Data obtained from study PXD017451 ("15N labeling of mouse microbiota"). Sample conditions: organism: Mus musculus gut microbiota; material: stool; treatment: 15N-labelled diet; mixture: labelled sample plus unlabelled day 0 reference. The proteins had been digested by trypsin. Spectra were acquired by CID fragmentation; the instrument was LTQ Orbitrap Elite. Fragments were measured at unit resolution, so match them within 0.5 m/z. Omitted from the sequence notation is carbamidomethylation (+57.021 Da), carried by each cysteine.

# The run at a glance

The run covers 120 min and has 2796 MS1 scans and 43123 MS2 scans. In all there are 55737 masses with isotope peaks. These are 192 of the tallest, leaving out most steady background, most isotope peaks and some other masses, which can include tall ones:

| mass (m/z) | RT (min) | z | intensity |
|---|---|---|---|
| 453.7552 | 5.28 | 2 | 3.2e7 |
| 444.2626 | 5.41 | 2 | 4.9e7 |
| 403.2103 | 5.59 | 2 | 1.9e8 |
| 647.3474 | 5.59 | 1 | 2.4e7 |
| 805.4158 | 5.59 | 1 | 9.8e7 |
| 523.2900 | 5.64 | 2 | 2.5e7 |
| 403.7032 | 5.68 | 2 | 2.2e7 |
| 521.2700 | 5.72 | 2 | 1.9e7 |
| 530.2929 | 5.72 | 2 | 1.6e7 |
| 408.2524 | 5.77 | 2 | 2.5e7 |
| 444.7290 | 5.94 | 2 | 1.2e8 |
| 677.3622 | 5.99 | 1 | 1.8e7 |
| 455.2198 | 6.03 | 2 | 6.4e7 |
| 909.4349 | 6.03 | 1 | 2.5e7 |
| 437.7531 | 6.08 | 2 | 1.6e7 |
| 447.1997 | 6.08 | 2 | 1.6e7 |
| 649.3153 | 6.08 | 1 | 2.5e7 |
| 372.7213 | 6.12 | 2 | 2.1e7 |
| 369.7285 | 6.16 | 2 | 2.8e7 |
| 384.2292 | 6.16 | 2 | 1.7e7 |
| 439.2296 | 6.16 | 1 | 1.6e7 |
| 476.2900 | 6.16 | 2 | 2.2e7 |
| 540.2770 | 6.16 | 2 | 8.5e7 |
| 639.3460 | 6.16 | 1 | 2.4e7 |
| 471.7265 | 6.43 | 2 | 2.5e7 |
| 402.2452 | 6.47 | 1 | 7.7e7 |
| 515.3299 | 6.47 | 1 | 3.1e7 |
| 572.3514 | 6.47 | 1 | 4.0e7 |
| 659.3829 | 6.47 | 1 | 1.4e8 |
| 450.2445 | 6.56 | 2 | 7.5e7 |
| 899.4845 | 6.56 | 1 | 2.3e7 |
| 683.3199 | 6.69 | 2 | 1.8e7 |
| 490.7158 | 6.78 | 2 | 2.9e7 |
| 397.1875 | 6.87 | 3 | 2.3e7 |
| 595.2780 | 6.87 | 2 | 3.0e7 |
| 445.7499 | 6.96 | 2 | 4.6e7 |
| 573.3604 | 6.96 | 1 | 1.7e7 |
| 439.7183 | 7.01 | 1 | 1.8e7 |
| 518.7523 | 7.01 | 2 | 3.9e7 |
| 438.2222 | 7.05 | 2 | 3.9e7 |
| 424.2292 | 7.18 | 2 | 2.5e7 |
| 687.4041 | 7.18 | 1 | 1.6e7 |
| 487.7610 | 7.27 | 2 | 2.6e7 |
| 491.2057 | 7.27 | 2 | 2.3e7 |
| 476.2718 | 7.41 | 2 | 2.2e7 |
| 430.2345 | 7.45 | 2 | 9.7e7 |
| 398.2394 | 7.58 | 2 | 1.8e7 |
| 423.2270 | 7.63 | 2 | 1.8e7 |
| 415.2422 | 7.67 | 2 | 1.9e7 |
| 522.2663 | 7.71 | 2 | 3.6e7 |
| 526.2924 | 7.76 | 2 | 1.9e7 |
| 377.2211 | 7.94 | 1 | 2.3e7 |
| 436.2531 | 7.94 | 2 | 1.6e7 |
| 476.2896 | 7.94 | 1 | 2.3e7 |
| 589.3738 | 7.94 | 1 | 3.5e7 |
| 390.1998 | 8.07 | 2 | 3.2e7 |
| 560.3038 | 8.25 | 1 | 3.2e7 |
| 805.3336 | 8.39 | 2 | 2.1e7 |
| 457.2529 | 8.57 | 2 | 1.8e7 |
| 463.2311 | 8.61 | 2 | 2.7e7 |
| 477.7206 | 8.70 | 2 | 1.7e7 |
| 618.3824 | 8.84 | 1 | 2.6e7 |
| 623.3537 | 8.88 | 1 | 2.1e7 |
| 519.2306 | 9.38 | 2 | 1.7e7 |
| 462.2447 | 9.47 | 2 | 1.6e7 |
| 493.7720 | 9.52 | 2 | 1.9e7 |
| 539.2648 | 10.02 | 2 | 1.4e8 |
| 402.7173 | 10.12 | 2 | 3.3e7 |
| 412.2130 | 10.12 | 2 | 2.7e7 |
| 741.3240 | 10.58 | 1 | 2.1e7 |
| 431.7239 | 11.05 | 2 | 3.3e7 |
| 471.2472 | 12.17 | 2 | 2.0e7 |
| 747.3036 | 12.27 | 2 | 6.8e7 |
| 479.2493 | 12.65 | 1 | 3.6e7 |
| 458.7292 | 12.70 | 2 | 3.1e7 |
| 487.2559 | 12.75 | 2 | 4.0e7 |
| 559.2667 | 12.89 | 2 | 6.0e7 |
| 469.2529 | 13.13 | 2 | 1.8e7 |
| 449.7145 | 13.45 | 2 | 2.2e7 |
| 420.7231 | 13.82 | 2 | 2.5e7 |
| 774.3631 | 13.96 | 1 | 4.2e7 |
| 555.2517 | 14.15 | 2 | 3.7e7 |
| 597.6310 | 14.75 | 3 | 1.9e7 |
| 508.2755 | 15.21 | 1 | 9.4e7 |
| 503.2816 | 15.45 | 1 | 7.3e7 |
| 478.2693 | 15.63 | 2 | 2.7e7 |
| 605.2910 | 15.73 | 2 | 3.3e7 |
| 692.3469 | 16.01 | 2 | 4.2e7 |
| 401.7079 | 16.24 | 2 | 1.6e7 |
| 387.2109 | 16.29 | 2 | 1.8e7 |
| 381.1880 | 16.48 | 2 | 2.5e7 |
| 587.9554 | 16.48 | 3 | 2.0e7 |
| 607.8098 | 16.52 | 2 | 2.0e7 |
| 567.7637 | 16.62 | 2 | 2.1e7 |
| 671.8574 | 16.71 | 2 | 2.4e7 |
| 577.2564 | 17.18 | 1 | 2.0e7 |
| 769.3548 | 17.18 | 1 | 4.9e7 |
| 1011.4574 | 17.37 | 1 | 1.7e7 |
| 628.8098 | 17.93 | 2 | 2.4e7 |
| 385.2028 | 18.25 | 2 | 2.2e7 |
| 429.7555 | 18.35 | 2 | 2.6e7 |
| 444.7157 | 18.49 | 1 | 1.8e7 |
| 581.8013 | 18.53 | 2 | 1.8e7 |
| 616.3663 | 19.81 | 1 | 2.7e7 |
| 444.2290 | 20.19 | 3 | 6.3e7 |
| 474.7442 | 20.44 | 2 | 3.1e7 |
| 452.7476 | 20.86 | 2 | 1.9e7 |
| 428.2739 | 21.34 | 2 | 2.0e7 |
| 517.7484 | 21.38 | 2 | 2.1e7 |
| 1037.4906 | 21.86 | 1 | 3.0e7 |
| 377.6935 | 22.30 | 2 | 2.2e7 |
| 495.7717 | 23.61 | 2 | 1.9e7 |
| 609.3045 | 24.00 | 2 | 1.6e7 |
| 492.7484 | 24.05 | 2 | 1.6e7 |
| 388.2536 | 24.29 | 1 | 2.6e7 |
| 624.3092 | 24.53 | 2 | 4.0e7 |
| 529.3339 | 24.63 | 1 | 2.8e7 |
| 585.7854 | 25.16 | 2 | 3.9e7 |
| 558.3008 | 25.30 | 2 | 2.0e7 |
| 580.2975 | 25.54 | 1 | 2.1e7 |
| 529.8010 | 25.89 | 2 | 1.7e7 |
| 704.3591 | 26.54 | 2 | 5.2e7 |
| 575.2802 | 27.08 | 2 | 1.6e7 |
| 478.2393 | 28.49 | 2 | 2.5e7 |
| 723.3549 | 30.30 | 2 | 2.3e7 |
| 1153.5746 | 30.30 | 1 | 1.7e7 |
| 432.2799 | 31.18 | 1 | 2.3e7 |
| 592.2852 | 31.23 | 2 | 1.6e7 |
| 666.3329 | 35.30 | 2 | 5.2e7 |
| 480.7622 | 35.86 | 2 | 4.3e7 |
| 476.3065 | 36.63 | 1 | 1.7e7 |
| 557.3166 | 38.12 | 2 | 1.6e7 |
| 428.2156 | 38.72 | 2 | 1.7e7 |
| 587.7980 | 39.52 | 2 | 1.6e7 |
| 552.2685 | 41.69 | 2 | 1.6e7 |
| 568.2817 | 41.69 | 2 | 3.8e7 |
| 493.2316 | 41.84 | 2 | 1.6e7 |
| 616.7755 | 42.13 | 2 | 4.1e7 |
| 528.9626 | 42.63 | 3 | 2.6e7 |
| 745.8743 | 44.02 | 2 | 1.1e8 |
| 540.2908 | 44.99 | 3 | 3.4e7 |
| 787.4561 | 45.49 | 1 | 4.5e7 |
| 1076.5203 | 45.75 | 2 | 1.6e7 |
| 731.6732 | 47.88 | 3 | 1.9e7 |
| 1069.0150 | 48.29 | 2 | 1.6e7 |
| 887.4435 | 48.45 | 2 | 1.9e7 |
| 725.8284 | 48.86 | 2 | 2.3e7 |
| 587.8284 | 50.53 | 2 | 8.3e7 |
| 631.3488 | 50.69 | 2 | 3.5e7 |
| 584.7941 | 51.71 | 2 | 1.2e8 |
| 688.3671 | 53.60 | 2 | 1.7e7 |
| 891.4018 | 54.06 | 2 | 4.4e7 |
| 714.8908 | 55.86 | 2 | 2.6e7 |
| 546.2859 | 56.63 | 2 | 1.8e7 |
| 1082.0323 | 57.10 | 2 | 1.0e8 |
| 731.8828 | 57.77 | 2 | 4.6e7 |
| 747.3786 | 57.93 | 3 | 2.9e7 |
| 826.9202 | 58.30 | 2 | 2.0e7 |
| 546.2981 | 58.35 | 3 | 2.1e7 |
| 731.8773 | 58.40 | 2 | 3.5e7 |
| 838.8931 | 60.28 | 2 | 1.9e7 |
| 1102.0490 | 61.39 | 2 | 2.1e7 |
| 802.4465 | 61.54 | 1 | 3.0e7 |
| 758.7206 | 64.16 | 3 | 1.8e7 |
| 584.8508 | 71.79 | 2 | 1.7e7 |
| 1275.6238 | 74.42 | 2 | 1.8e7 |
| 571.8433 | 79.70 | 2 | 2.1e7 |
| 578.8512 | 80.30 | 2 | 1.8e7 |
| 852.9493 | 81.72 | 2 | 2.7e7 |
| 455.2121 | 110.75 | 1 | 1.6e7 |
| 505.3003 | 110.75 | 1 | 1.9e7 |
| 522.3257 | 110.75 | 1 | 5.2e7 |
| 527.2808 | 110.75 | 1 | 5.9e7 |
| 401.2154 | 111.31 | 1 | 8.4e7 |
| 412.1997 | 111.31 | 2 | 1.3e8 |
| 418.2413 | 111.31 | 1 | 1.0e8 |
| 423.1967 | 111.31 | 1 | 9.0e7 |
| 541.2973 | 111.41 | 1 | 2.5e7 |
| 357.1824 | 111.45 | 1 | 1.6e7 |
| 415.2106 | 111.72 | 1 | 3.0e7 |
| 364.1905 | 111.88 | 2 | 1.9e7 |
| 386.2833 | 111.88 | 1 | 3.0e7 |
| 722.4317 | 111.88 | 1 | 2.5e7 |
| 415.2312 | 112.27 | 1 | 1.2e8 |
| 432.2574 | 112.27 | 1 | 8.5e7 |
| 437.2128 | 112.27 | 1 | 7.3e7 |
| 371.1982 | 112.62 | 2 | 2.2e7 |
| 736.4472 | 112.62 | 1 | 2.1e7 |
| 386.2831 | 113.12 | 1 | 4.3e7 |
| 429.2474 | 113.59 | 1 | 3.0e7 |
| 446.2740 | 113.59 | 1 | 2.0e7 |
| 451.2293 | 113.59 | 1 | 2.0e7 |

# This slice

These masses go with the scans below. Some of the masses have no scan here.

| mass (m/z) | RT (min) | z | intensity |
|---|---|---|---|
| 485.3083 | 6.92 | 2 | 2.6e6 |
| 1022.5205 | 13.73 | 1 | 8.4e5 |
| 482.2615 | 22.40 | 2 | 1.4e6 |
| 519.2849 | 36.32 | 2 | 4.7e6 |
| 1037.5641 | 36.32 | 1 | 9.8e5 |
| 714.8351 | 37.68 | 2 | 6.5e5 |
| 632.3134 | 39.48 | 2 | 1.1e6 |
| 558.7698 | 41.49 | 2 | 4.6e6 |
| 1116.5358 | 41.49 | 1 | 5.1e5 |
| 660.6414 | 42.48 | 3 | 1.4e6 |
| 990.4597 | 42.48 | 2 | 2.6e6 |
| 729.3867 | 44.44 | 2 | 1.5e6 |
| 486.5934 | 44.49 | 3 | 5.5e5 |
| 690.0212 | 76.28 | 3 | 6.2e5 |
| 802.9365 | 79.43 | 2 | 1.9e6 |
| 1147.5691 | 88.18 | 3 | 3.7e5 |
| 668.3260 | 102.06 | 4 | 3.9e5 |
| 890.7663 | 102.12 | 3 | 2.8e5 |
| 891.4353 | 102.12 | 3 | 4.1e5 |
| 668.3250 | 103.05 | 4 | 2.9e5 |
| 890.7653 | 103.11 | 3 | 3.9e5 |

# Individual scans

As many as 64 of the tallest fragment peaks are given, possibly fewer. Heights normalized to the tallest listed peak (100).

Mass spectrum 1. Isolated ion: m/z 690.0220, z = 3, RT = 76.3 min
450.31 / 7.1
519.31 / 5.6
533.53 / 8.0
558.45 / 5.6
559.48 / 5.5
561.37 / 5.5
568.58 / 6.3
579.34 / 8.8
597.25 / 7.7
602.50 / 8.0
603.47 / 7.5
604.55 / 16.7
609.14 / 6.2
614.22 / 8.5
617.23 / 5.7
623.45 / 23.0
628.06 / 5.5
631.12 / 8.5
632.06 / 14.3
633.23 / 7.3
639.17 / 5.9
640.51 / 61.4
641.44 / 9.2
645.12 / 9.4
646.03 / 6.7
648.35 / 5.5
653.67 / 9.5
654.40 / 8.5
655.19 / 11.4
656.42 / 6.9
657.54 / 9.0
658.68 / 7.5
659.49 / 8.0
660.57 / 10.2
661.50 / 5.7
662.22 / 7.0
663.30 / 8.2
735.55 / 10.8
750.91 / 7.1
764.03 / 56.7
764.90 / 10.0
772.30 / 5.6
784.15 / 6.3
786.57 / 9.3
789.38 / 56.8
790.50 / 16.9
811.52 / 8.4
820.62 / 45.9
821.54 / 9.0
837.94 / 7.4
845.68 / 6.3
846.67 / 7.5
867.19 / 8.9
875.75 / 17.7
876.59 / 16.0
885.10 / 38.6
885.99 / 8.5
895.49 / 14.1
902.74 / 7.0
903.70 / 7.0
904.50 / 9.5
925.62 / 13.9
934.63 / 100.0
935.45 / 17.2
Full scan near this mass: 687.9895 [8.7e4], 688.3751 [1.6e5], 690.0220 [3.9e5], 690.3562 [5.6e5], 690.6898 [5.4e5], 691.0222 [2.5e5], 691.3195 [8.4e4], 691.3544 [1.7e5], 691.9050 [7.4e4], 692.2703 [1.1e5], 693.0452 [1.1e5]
Fragment annotation: 450.31 y4, 579.34 y5 +E, 789.38 y7 +PL, 597.25 y11^2, 735.55 y13^2 +IY, 764.03 y14^2 +G, 820.62 y15^2 +L, 885.10 y16^2 +E, 934.63 y17^2 +V, 640.51 b12^2, 790.50 y7 M+1
Interpretation: SIVELGIYPAVDPLESTSR plus a sodium ion in place of a proton (+21.982 Da), site not determined (confidence 90%)

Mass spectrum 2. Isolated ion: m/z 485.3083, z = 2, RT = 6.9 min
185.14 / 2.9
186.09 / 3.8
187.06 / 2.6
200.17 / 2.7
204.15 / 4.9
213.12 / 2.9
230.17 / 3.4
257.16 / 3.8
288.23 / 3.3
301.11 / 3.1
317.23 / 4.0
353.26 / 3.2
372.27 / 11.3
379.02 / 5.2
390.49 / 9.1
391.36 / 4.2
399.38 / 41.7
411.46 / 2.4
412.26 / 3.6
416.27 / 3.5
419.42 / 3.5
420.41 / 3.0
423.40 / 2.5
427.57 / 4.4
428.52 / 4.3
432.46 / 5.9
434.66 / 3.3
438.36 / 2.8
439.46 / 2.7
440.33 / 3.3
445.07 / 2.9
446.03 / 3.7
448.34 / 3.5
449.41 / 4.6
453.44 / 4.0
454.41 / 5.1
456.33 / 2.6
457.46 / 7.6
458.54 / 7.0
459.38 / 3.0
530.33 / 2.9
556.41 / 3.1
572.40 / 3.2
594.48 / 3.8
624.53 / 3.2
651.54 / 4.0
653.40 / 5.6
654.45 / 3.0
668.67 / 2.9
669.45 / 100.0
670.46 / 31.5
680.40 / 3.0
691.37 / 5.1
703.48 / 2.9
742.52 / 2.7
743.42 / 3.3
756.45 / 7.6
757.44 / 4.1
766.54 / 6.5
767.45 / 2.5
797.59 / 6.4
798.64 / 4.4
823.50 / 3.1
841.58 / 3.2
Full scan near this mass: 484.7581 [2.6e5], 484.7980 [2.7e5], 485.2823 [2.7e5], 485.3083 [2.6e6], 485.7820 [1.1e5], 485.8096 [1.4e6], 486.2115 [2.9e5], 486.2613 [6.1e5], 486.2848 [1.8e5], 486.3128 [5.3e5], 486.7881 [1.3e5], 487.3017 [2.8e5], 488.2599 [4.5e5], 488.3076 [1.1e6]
Fragment annotation: 204.15 y2 +GK, 317.23 y3 +I, 416.27 y4 +V, 572.40 y6 +GV, 669.45 y7 +P, 797.59 y8 +K, 399.38 y8^2, 301.11 b3 +TAK, 653.40 b7, 766.54 b8 +I, 823.50 b9 +G, 186.09 y2-H2O, 390.49 y8-H2O^2, 654.45 b7 M+1, 670.46 y7 M+1, 767.45 b8 M+1
Interpretation: TAKPGVVIGK (confidence 99%)

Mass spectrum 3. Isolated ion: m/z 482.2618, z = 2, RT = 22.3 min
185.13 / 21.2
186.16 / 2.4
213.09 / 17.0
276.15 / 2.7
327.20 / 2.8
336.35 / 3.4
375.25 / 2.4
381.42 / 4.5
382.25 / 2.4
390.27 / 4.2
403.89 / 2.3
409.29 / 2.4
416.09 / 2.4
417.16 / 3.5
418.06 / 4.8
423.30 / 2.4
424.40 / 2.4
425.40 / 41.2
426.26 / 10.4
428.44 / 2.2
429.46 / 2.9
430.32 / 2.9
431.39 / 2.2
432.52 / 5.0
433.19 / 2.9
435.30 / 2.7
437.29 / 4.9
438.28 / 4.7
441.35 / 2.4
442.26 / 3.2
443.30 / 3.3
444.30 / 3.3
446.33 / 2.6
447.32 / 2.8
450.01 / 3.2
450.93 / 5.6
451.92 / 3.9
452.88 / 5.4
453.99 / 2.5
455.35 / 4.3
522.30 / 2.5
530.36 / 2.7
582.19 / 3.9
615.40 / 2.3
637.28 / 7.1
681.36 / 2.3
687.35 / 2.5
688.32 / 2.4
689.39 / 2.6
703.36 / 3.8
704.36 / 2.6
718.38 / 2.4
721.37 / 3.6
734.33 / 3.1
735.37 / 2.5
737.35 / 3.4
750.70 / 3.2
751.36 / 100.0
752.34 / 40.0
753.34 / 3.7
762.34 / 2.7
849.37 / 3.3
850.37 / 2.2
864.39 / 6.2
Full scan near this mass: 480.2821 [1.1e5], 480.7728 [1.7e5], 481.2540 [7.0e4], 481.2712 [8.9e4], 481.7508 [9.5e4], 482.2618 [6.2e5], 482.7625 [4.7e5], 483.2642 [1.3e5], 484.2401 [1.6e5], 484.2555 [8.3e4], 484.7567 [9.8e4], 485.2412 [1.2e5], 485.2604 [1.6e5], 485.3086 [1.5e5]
Fragment annotation: 276.15 y2 +EK, 375.25 y3 +V, 522.30 y4 +F, 637.28 y5 +D, 751.36 y6 +N, 864.39 y7 +I, 213.09 b2 +VI, 327.20 b3 +N, 442.26 b4 +D, 734.33 y6-NH3, 185.13 a2, 752.34 y6 M+1
Interpretation: VINDFVEK (confidence 90%)

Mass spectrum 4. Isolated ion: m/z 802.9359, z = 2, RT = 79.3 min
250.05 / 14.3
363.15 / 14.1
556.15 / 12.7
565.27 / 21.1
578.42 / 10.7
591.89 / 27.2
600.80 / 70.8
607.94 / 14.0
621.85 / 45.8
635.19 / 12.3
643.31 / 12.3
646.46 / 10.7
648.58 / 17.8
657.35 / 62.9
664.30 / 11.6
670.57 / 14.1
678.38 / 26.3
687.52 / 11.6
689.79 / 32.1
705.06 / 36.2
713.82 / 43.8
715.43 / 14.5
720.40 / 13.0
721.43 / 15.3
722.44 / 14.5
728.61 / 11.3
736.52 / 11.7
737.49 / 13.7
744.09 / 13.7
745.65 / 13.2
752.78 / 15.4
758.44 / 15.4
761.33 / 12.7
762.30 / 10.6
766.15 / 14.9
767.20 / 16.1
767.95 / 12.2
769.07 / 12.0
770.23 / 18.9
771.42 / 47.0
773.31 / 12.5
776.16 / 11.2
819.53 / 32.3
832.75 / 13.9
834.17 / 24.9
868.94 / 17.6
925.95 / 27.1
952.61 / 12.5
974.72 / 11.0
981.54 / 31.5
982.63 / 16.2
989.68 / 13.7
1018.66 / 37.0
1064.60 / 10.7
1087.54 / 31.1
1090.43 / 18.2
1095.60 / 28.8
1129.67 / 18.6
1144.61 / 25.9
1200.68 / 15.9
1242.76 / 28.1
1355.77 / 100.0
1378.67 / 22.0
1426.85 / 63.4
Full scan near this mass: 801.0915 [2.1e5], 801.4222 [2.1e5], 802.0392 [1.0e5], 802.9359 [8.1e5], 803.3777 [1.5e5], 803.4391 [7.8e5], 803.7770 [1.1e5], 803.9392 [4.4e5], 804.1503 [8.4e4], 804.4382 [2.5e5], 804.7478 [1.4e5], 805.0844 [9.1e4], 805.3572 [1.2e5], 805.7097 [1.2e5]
Fragment annotation: 250.05 y2 +AC, 363.15 y3 +L, 1087.54 y9, 1144.61 y10 +G, 646.46 y11^2 +F, 1378.67 y12 +S, 689.79 y12^2, 771.42 b7, 981.54 b9 +PL, 1095.60 b10 +N, 1242.76 b11 +F, 621.85 b11^2, 1355.77 b12 +L, 678.38 b12^2, 1426.85 b13 +A, 713.82 b13^2, 720.40 y6-NH3, 737.49 y13-H2O^2 or y6, 982.63 b9 M+1
Interpretation: IISFGPRPLNFLAC (confidence 99%)

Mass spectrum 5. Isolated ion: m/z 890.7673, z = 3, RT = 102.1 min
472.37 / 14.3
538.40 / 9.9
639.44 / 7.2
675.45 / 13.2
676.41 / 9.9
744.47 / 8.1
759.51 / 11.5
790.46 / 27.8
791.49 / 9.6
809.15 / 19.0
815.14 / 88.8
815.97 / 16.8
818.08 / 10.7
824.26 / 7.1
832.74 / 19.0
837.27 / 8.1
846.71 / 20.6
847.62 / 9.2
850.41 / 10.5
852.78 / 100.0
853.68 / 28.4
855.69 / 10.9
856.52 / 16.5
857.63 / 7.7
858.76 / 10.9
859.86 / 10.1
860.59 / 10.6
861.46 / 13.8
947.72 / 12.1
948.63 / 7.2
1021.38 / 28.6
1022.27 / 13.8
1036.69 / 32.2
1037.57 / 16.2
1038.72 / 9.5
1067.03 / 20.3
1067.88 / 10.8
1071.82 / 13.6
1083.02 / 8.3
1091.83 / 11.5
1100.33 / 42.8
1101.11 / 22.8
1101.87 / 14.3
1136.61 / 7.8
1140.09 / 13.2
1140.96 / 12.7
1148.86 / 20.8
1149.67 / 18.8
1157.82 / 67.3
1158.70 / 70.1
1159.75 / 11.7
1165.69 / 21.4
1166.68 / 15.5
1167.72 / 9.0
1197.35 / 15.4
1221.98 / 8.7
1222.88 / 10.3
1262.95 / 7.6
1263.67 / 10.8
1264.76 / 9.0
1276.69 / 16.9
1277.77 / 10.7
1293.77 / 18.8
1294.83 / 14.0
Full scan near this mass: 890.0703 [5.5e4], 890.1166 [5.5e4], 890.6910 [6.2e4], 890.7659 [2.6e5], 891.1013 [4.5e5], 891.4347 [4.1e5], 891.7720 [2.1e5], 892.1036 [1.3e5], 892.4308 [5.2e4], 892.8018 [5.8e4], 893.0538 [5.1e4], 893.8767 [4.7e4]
Fragment annotation: 538.40 y4, 675.45 y5 +H, 790.46 y6 +D, 1036.69 y8 +FV, 1165.69 y9 +E, 1293.77 y10 +Q, 832.74 y13^2 +EQI, 947.72 y15^2 +TE, 1021.38 y16^2 +F, 1071.82 y17^2 +T, 1100.33 y18^2 +G, 1157.82 y19^2 +N[Deamidated], 1221.98 y20^2 +K, 815.14 y20^3, 852.78 y21^3 +L, 472.37 b4, 1136.61 b10, 818.08 b14^2, 1067.03 b18^2, 1197.35 b20^2 +FI, 1262.95 b21^2 +M, 1276.69 y10-NH3, 860.59 b8-H2O, 861.46 b8-NH3, 791.49 y6 M+1, 1037.57 y8 M+1, 1166.68 y9 M+1, 1277.77 y10-NH3 M+1, 1294.83 y10 M+1
Interpretation: DLKN[Deamidated]GTFTEEQIQEFVDHFIMK (confidence 70%); or something else (confidence 30%)

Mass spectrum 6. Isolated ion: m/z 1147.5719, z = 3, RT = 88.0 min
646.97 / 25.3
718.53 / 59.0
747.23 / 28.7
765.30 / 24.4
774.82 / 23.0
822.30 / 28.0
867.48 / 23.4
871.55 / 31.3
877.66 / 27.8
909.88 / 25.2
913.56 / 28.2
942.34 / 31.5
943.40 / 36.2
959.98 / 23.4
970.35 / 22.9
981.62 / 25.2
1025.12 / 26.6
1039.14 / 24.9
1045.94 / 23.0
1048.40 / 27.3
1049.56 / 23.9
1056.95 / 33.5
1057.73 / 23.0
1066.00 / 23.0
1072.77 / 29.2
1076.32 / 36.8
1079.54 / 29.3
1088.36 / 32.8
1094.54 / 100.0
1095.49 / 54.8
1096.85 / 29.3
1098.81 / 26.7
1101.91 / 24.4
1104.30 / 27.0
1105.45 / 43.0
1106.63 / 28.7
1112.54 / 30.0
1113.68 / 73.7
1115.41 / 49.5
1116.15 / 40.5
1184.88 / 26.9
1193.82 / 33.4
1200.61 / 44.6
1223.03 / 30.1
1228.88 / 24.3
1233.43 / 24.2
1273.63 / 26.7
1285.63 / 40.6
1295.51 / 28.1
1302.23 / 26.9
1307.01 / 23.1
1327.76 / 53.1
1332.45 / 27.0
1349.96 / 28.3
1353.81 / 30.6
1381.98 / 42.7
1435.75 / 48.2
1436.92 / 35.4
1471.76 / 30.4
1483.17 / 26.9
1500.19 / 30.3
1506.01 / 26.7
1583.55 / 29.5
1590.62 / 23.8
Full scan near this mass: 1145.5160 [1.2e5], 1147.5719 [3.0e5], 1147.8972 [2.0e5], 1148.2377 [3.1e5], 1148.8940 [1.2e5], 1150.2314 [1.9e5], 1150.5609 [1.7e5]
Fragment annotation: none made
Interpretation: no confident match

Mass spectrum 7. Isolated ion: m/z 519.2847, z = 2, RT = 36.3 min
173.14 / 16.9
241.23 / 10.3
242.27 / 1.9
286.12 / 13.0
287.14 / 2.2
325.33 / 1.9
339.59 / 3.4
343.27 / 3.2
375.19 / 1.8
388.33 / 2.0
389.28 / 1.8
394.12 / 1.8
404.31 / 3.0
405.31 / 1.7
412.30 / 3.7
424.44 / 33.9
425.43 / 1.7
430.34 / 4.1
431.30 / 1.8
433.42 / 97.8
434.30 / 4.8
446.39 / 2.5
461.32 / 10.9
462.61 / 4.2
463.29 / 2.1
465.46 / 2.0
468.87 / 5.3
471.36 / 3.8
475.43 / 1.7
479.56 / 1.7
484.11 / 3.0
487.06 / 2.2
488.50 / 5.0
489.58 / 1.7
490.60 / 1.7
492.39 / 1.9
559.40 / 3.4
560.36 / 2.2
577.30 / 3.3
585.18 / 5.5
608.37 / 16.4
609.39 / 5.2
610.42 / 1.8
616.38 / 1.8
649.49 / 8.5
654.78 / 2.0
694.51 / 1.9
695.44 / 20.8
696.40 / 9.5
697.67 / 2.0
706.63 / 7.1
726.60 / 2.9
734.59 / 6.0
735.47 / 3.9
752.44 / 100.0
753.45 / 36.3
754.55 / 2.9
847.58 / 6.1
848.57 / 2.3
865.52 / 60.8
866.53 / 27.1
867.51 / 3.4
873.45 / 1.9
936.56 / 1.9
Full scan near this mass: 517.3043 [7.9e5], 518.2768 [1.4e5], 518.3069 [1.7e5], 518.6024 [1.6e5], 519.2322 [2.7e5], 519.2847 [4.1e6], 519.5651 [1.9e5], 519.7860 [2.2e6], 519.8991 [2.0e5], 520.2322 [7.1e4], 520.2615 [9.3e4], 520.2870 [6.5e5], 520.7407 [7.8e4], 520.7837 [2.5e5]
Fragment annotation: 404.31 y4, 461.32 y5 +G, 608.37 y6 +F, 695.44 y7 +S, 752.44 y8 +G, 865.52 y9 +I, 433.42 y9^2, 468.87 y10^2 +A, 173.14 b2 +TA, 286.12 b3 +I, 343.27 b4 +G, 430.34 b5 +S, 577.30 b6 +F, 847.58 y9-H2O, 424.44 y9-H2O^2, 412.30 b5-H2O, 559.40 b6-H2O, 609.39 y6 M+1, 696.40 y7 M+1, 753.45 y8 M+1, 866.53 y9 M+1
Interpretation: TAIGSFGGSLK (confidence 99%)

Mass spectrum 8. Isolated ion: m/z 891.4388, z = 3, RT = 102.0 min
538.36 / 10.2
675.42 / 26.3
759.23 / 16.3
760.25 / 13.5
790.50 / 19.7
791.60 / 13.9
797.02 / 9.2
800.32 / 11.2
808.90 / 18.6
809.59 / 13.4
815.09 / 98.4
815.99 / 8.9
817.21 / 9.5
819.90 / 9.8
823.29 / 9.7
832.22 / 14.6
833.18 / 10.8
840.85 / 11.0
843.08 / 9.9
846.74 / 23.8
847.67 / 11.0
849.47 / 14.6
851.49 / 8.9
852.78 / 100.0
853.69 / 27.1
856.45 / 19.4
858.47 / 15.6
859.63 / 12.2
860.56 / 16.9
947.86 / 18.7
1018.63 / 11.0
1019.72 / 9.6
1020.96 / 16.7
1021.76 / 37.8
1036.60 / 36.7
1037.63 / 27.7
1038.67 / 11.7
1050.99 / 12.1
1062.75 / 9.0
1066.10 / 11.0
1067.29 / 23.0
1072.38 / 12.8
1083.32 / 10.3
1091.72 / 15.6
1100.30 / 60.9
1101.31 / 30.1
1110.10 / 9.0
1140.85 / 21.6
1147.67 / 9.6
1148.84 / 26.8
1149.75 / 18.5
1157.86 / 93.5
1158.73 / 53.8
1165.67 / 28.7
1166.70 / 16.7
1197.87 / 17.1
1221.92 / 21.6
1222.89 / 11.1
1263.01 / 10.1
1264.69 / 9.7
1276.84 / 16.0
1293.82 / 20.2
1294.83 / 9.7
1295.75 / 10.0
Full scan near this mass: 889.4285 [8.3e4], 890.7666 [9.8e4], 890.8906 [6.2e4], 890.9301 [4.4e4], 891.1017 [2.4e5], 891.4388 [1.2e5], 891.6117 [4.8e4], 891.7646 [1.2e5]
Fragment annotation: 538.36 y4, 675.42 y5 +H, 790.50 y6 +D, 1036.60 y8 +FV, 1165.67 y9 +E, 1293.82 y10 +Q, 1100.30 y18^2, 1157.86 y19^2 +N[Deamidated], 1221.92 y20^2 +K, 815.09 y20^3, 852.78 y21^3 +L, 1264.69 b11, 1067.29 b18^2, 1140.85 b19^2 +F, 1018.63 y8-H2O, 1147.67 y9-H2O, 1037.63 y8 M+1, 1166.70 y9 M+1, 1294.83 y10 M+1
Interpretation: DLKN[Deamidated]GTFTEEQIQEFVDHFIMK with an M+2 precursor (confidence 55%); or DLKNGTFTEEQIQEFVDHFIMK with an M+3 precursor (confidence 30%); or something else (confidence 15%)
Either deamidation, or the instrument picked a heavier isotope.

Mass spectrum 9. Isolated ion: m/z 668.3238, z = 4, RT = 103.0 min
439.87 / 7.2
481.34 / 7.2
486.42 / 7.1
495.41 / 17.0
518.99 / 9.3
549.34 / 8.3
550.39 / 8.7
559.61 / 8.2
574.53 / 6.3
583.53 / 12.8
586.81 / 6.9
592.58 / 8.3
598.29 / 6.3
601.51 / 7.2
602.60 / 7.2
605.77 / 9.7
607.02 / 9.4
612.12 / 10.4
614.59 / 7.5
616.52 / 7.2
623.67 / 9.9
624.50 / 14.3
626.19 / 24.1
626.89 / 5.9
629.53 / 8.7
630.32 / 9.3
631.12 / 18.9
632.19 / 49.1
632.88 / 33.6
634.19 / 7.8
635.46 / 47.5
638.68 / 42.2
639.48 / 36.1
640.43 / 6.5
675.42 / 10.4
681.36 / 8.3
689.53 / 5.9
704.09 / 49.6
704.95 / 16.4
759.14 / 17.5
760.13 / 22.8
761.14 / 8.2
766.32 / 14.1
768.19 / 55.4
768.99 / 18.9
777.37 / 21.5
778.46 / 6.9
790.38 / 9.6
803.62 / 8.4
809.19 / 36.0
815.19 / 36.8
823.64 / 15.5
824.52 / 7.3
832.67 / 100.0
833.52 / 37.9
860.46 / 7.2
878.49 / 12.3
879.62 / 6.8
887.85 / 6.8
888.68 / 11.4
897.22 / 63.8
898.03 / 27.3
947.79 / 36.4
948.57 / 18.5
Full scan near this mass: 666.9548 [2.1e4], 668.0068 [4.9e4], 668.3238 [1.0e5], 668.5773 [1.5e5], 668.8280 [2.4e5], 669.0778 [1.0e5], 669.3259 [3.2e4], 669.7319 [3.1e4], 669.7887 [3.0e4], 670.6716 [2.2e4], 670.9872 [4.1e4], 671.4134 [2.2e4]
Fragment annotation: 675.42 y5, 790.38 y6 +D, 518.99 y8^2 +FV, 583.53 y9^2 +E, 704.09 y11^2 +IQ, 768.19 y12^2 +Q, 832.67 y13^2 +E, 897.22 y14^2 +E, 947.79 y15^2 +T, 632.19 y15^3, 630.32 b6, 777.37 b7 +F, 878.49 b8 +T, 439.87 b8^2, 632.88 b11^2 +EEQ, 689.53 b12^2 +I, 860.46 b8-H2O, 778.46 b7 M+1, 879.62 b8 M+1
Interpretation: DLKN[Deamidated]GTFTEEQIQEFVDHFIMK (confidence 90%)

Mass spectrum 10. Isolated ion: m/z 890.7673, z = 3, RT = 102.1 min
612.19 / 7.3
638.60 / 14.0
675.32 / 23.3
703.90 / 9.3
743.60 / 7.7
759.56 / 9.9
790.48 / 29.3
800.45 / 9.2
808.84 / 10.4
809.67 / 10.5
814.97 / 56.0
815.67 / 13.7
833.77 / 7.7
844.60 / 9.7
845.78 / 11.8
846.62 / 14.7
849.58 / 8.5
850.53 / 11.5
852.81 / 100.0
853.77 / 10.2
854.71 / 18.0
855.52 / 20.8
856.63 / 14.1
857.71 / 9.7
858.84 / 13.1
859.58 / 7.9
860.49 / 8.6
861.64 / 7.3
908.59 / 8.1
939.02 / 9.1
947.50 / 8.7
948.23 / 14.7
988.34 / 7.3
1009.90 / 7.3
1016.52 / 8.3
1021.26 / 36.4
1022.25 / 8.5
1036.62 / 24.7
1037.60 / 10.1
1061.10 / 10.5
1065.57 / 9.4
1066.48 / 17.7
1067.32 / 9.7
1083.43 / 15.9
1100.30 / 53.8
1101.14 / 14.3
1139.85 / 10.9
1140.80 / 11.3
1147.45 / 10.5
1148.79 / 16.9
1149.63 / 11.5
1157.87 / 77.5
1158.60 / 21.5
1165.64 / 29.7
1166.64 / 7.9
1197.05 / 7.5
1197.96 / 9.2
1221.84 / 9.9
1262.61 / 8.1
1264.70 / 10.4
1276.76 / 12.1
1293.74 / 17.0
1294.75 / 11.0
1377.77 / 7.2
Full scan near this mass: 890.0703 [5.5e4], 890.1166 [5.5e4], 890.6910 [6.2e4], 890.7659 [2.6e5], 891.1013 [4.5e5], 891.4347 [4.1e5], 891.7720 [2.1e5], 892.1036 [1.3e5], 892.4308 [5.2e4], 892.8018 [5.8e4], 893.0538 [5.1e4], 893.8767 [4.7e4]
Same neutral mass as scan 9, in a different charge state. Shared peaks include that scan's y6, y11^2 and y15^2.
Fragment annotation: 790.48 y6, 1036.62 y8 +FV, 1165.64 y9 +E, 1293.74 y10 +Q, 703.90 y11^2 +I, 947.50 y15^2, 1021.26 y16^2 +F, 1100.30 y18^2 +GT, 1157.87 y19^2 +N[Deamidated], 1221.84 y20^2 +K, 814.97 y20^3, 852.81 y21^3 +L, 1264.70 b11, 1377.77 b12 +I, 1140.80 b19^2, 1197.05 b20^2 +I, 1262.61 b21^2 +M, 860.49 b8-H2O, 850.53 a8, 1037.60 y8 M+1, 1166.64 y9 M+1, 1294.75 y10 M+1
Interpretation: DLKN[Deamidated]GTFTEEQIQEFVDHFIMK (confidence 85%); or DLKNGTFTEEQ[Deamidated]IQEFVDHFIMK (confidence 5%)
These differ only in where the modification sits.

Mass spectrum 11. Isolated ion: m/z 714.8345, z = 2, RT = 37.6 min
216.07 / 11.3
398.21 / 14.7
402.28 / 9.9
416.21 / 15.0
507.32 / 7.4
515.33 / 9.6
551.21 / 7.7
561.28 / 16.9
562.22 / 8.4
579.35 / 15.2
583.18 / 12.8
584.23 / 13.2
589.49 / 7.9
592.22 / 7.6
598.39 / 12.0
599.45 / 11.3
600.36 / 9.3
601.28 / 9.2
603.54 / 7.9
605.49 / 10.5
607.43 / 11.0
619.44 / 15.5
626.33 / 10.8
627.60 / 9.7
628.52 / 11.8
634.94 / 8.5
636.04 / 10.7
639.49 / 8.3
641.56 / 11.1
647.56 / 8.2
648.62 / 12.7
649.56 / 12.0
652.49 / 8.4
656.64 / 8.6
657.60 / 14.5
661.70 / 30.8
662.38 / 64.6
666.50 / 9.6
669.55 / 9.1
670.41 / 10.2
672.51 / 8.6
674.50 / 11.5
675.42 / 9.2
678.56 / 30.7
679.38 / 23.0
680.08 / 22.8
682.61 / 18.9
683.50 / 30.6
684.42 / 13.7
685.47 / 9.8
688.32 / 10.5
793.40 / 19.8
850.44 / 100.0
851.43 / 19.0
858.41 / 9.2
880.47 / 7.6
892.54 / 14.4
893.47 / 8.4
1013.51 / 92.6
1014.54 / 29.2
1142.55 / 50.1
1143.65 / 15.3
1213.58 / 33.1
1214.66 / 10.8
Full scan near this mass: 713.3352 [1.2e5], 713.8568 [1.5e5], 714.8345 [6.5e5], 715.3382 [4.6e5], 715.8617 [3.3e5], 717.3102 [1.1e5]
Fragment annotation: 402.28 y4, 515.33 y5 +I, 678.56 y6 +Y, 793.40 y7 +D, 850.44 y8 +G, 1013.51 y9 +Y, 507.32 y9^2, 1142.55 y10 +E, 1213.58 y11 +A, 607.43 y11^2, 216.07 b2 +NT, 416.21 b4 +AE, 579.35 b5 +Y, 398.21 b4-H2O, 561.28 b5-H2O, 551.21 a5, 851.43 y8 M+1, 1014.54 y9 M+1, 1143.65 y10 M+1, 1214.66 y11 M+1
Interpretation: NTAEYGDYITGPK (confidence 99%)

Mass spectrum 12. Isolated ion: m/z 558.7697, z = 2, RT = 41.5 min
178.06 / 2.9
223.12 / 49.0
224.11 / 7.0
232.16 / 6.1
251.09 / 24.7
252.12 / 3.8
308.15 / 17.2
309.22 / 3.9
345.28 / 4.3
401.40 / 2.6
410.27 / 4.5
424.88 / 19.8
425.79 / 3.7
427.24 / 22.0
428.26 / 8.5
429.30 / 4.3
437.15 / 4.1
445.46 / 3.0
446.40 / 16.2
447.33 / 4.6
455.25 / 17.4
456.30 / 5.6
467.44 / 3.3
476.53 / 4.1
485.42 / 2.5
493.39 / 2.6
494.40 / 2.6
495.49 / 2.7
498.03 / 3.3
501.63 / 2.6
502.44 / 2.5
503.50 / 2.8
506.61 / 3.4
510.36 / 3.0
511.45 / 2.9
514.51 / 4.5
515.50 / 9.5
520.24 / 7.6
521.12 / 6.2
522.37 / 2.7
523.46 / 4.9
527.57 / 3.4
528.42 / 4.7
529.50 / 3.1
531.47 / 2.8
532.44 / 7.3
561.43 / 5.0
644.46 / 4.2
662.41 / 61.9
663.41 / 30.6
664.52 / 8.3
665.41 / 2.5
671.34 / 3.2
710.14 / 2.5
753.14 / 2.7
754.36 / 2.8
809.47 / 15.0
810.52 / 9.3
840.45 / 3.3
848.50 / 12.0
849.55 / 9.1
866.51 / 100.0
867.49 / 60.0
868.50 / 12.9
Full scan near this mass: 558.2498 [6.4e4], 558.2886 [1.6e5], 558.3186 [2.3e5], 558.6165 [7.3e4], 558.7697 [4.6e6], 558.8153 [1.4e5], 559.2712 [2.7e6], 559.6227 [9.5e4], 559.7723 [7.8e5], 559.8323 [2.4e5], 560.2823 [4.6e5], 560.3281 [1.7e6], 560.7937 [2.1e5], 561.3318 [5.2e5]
Fragment annotation: 232.16 y2 +GR, 345.28 y3 +L, 446.40 y4 +T, 561.43 y5 +D, 662.41 y6 +T, 809.47 y7 +F, 866.51 y8 +G, 515.50 y9^2 +Y, 251.09 b2 +SY, 308.15 b3 +G, 455.25 b4 +F, 671.34 b6 +TD, 644.46 y6-H2O, 848.50 y8-H2O, 424.88 y8-H2O^2, 437.15 b4-H2O, 754.36 b7-H2O, 223.12 a2, 427.24 a4, 447.33 y4 M+1, 456.30 b4 M+1, 663.41 y6 M+1, 810.52 y7 M+1, 867.49 y8 M+1
Interpretation: SYGFTDTLGR (confidence 99%)

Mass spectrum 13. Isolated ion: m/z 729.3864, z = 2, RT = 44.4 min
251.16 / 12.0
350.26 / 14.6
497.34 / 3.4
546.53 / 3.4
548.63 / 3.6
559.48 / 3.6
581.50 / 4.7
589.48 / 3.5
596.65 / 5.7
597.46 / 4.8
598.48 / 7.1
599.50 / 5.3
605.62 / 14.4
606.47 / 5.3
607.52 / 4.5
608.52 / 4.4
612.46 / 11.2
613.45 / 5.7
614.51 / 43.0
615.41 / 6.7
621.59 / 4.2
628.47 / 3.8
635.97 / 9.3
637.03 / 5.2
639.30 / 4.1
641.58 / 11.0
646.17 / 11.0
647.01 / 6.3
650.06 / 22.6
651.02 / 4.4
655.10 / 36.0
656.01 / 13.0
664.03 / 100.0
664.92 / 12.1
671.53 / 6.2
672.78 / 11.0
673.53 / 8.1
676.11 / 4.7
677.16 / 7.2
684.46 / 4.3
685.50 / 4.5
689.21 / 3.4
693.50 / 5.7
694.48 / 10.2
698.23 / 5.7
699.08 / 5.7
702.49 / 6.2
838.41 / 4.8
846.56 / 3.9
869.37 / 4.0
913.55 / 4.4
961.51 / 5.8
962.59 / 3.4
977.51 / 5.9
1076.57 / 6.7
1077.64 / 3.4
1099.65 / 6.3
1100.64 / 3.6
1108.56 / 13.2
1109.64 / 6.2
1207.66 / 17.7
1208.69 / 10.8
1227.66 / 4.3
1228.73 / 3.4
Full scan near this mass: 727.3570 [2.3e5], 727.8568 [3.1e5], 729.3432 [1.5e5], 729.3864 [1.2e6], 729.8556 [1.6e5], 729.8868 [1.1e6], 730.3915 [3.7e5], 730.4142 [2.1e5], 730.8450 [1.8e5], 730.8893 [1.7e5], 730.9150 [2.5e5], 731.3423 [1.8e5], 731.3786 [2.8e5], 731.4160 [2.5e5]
Fragment annotation: 589.48 y5, 846.56 y7 +KE, 961.51 y8 +D, 1108.56 y9 +F, 1207.66 y10 +V, 672.78 y11^2 +H, 251.16 b2 +IH, 350.26 b3 +V, 497.34 b4 +F, 612.46 b5 +D, 869.37 b7 +KE, 1099.65 b9 +TE, 1227.66 b10 +Q, 614.51 b10^2, 655.10 b11-H2O^2, 664.03 b11^2 or y11-H2O^2, 613.45 b5 M+1, 962.59 y8 M+1, 1100.64 b9 M+1, 1109.64 y9 M+1, 1208.69 y10 M+1, 1228.73 b10 M+1
Interpretation: IHVFDKETEQVI (confidence 99%)

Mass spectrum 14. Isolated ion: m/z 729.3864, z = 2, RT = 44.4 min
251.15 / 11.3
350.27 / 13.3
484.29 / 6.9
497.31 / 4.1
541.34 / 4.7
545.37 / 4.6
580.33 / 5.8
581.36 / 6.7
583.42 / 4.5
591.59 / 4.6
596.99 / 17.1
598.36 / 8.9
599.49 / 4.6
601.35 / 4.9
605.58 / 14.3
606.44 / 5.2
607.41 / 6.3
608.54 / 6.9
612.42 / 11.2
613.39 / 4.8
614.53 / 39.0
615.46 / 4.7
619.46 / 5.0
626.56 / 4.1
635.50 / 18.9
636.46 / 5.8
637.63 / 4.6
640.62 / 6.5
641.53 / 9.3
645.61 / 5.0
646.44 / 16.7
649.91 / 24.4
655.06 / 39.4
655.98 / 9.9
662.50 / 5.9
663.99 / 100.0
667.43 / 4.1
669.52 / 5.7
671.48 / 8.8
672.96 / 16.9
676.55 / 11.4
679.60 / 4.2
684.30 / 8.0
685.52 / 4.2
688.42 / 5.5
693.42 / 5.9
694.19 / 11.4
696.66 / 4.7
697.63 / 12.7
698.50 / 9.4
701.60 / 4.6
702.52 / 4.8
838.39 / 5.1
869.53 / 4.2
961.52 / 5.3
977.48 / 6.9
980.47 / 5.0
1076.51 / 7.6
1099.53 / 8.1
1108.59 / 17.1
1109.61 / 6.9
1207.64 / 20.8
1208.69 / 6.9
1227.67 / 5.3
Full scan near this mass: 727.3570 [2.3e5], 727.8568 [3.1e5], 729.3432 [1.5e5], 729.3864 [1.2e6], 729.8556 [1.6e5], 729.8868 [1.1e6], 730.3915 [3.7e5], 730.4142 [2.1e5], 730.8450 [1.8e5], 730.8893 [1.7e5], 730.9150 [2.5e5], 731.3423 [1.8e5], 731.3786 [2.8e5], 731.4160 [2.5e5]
Same precursor as scan 13 and at about the same time. Recurring here: that scan's b7, b9, b10, b10^2, y8, y9, y10 and y11^2.
Fragment annotation: 961.52 y8, 1108.59 y9 +F, 1207.64 y10 +V, 672.96 y11^2 +H, 251.15 b2 +IH, 350.27 b3 +V, 497.31 b4 +F, 612.42 b5 +D, 869.53 b7 +KE, 1099.53 b9 +TE, 1227.67 b10 +Q, 614.53 b10^2, 655.06 b11-H2O^2, 663.99 b11^2 or y11-H2O^2, 613.39 b5 M+1, 1109.61 y9 M+1, 1208.69 y10 M+1
Interpretation: IHVFDKETEQVI (confidence 99%)

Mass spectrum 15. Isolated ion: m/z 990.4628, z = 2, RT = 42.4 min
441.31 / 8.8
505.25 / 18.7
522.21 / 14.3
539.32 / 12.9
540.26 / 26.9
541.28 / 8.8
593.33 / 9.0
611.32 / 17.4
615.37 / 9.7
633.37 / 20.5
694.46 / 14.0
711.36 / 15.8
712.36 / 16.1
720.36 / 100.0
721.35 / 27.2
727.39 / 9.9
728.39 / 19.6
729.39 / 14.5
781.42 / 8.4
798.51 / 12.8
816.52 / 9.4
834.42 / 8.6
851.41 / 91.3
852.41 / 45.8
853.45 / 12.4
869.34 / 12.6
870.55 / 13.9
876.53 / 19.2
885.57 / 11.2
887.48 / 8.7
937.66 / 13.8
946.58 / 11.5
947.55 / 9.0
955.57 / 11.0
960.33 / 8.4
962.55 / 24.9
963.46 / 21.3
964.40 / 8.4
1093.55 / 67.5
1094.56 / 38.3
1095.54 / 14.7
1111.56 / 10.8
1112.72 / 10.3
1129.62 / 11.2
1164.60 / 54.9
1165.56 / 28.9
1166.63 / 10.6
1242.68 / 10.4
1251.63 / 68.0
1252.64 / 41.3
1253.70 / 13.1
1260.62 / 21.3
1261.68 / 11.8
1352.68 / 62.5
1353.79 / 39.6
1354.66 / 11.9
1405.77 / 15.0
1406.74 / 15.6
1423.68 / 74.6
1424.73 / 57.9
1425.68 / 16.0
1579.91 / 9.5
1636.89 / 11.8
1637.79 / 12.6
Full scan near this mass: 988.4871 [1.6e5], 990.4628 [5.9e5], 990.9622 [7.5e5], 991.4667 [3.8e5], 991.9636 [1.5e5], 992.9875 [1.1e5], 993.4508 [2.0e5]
Fragment annotation: 505.25 y4, 633.37 y5 +Q, 720.36 y6 +S, 851.41 y7 +M, 1093.55 y9 +LE, 1164.60 y10 +A, 1251.63 y11 +S, 1352.68 y12 +T, 1423.68 y13 +A, 1579.91 y15 +GV, 1636.89 y16 +G, 729.39 b9, 816.52 b10 +S, 887.48 b11 +A, 1129.62 b13 +LE, 1260.62 b14 +M, 615.37 y5-H2O, 834.42 y7-NH3, 441.31 b6-NH3, 539.32 b7-H2O, 540.26 b7-NH3, 611.32 b8-NH3, 711.36 b9-H2O, 712.36 b9-NH3, 798.51 b10-H2O, 1111.56 b13-H2O, 1242.68 b14-H2O, 541.28 b7-NH3 M+1, 721.35 y6 M+1, 852.41 y7 M+1, 1094.56 y9 M+1, 1165.56 y10 M+1, 1252.64 y11 M+1, 1261.68 b14 M+1, 1353.79 y12 M+1, 1424.73 y13 M+1, 1637.79 y16 M+1
Interpretation: ASNAGGVATSALEMSQNSER (confidence 99%)

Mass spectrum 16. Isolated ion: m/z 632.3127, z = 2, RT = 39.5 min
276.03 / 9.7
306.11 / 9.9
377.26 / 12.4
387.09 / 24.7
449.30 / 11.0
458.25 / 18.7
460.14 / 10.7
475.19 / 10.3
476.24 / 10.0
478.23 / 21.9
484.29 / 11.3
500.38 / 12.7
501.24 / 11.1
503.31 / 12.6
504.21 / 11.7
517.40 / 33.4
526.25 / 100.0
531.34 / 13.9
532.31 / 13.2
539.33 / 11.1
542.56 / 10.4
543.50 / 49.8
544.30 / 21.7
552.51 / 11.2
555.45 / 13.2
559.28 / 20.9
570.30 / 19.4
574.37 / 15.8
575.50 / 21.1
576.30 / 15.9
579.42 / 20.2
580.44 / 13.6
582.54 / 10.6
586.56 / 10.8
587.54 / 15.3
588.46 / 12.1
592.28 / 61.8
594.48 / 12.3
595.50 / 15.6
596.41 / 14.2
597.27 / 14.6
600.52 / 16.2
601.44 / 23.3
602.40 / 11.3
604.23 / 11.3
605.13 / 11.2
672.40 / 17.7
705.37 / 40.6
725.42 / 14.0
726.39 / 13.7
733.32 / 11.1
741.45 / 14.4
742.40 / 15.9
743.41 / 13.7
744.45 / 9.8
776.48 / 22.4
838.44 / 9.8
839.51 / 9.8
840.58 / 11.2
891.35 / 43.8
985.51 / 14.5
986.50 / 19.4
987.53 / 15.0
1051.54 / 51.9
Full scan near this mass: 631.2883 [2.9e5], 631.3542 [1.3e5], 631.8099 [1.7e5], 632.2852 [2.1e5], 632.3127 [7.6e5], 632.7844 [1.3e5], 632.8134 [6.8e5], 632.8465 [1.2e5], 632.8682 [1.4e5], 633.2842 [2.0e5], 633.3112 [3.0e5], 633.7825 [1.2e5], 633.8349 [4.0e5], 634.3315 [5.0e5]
Fragment annotation: 306.11 y2 +MR, 377.26 y3 +A, 478.23 y4 +T, 592.28 y5 +N, 705.37 y6 +I, 776.48 y7 +A, 891.35 y8 +D, 1051.54 y9 +C, 526.25 y9^2, 559.28 b5, 672.40 b6 +I, 517.40 y9-H2O^2
Interpretation: LVCDAINTAMR (confidence 99%)

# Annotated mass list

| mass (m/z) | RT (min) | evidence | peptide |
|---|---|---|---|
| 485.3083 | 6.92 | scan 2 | TAKPGVVIGK |
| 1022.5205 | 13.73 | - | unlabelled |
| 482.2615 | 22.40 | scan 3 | VINDFVEK |
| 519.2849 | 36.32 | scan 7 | TAIGSFGGSLK |
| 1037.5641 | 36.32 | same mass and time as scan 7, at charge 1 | TAIGSFGGSLK |
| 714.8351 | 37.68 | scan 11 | NTAEYGDYITGPK |
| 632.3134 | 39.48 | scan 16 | LVCDAINTAMR |
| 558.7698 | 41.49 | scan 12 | SYGFTDTLGR |
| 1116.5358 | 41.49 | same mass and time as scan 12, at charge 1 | SYGFTDTLGR |
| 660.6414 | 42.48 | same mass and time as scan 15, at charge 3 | ASNAGGVATSALEMSQNSER |
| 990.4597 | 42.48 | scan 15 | ASNAGGVATSALEMSQNSER |
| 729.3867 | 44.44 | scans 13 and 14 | IHVFDKETEQVI |
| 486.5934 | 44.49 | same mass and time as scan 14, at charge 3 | IHVFDKETEQVI |
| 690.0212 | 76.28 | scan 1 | SIVELGIYPAVDPLESTSR with a sodium ion in place of a proton (+21.982 Da) (unlocalised) |
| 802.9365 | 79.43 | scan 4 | IISFGPRPLNFLAC |
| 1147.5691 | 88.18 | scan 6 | unlabelled |
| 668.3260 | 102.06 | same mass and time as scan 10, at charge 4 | DLKN[Deamidated]GTFTEEQIQEFVDHFIMK (site uncertain) |
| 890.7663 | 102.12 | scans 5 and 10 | DLKN[Deamidated]GTFTEEQIQEFVDHFIMK (site uncertain) |
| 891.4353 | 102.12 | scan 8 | DLKN[Deamidated]GTFTEEQIQEFVDHFIMK with an M+2 precursor (uncertain) |
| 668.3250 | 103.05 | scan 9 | DLKN[Deamidated]GTFTEEQIQEFVDHFIMK |
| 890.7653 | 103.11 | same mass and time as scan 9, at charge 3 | DLKN[Deamidated]GTFTEEQIQEFVDHFIMK |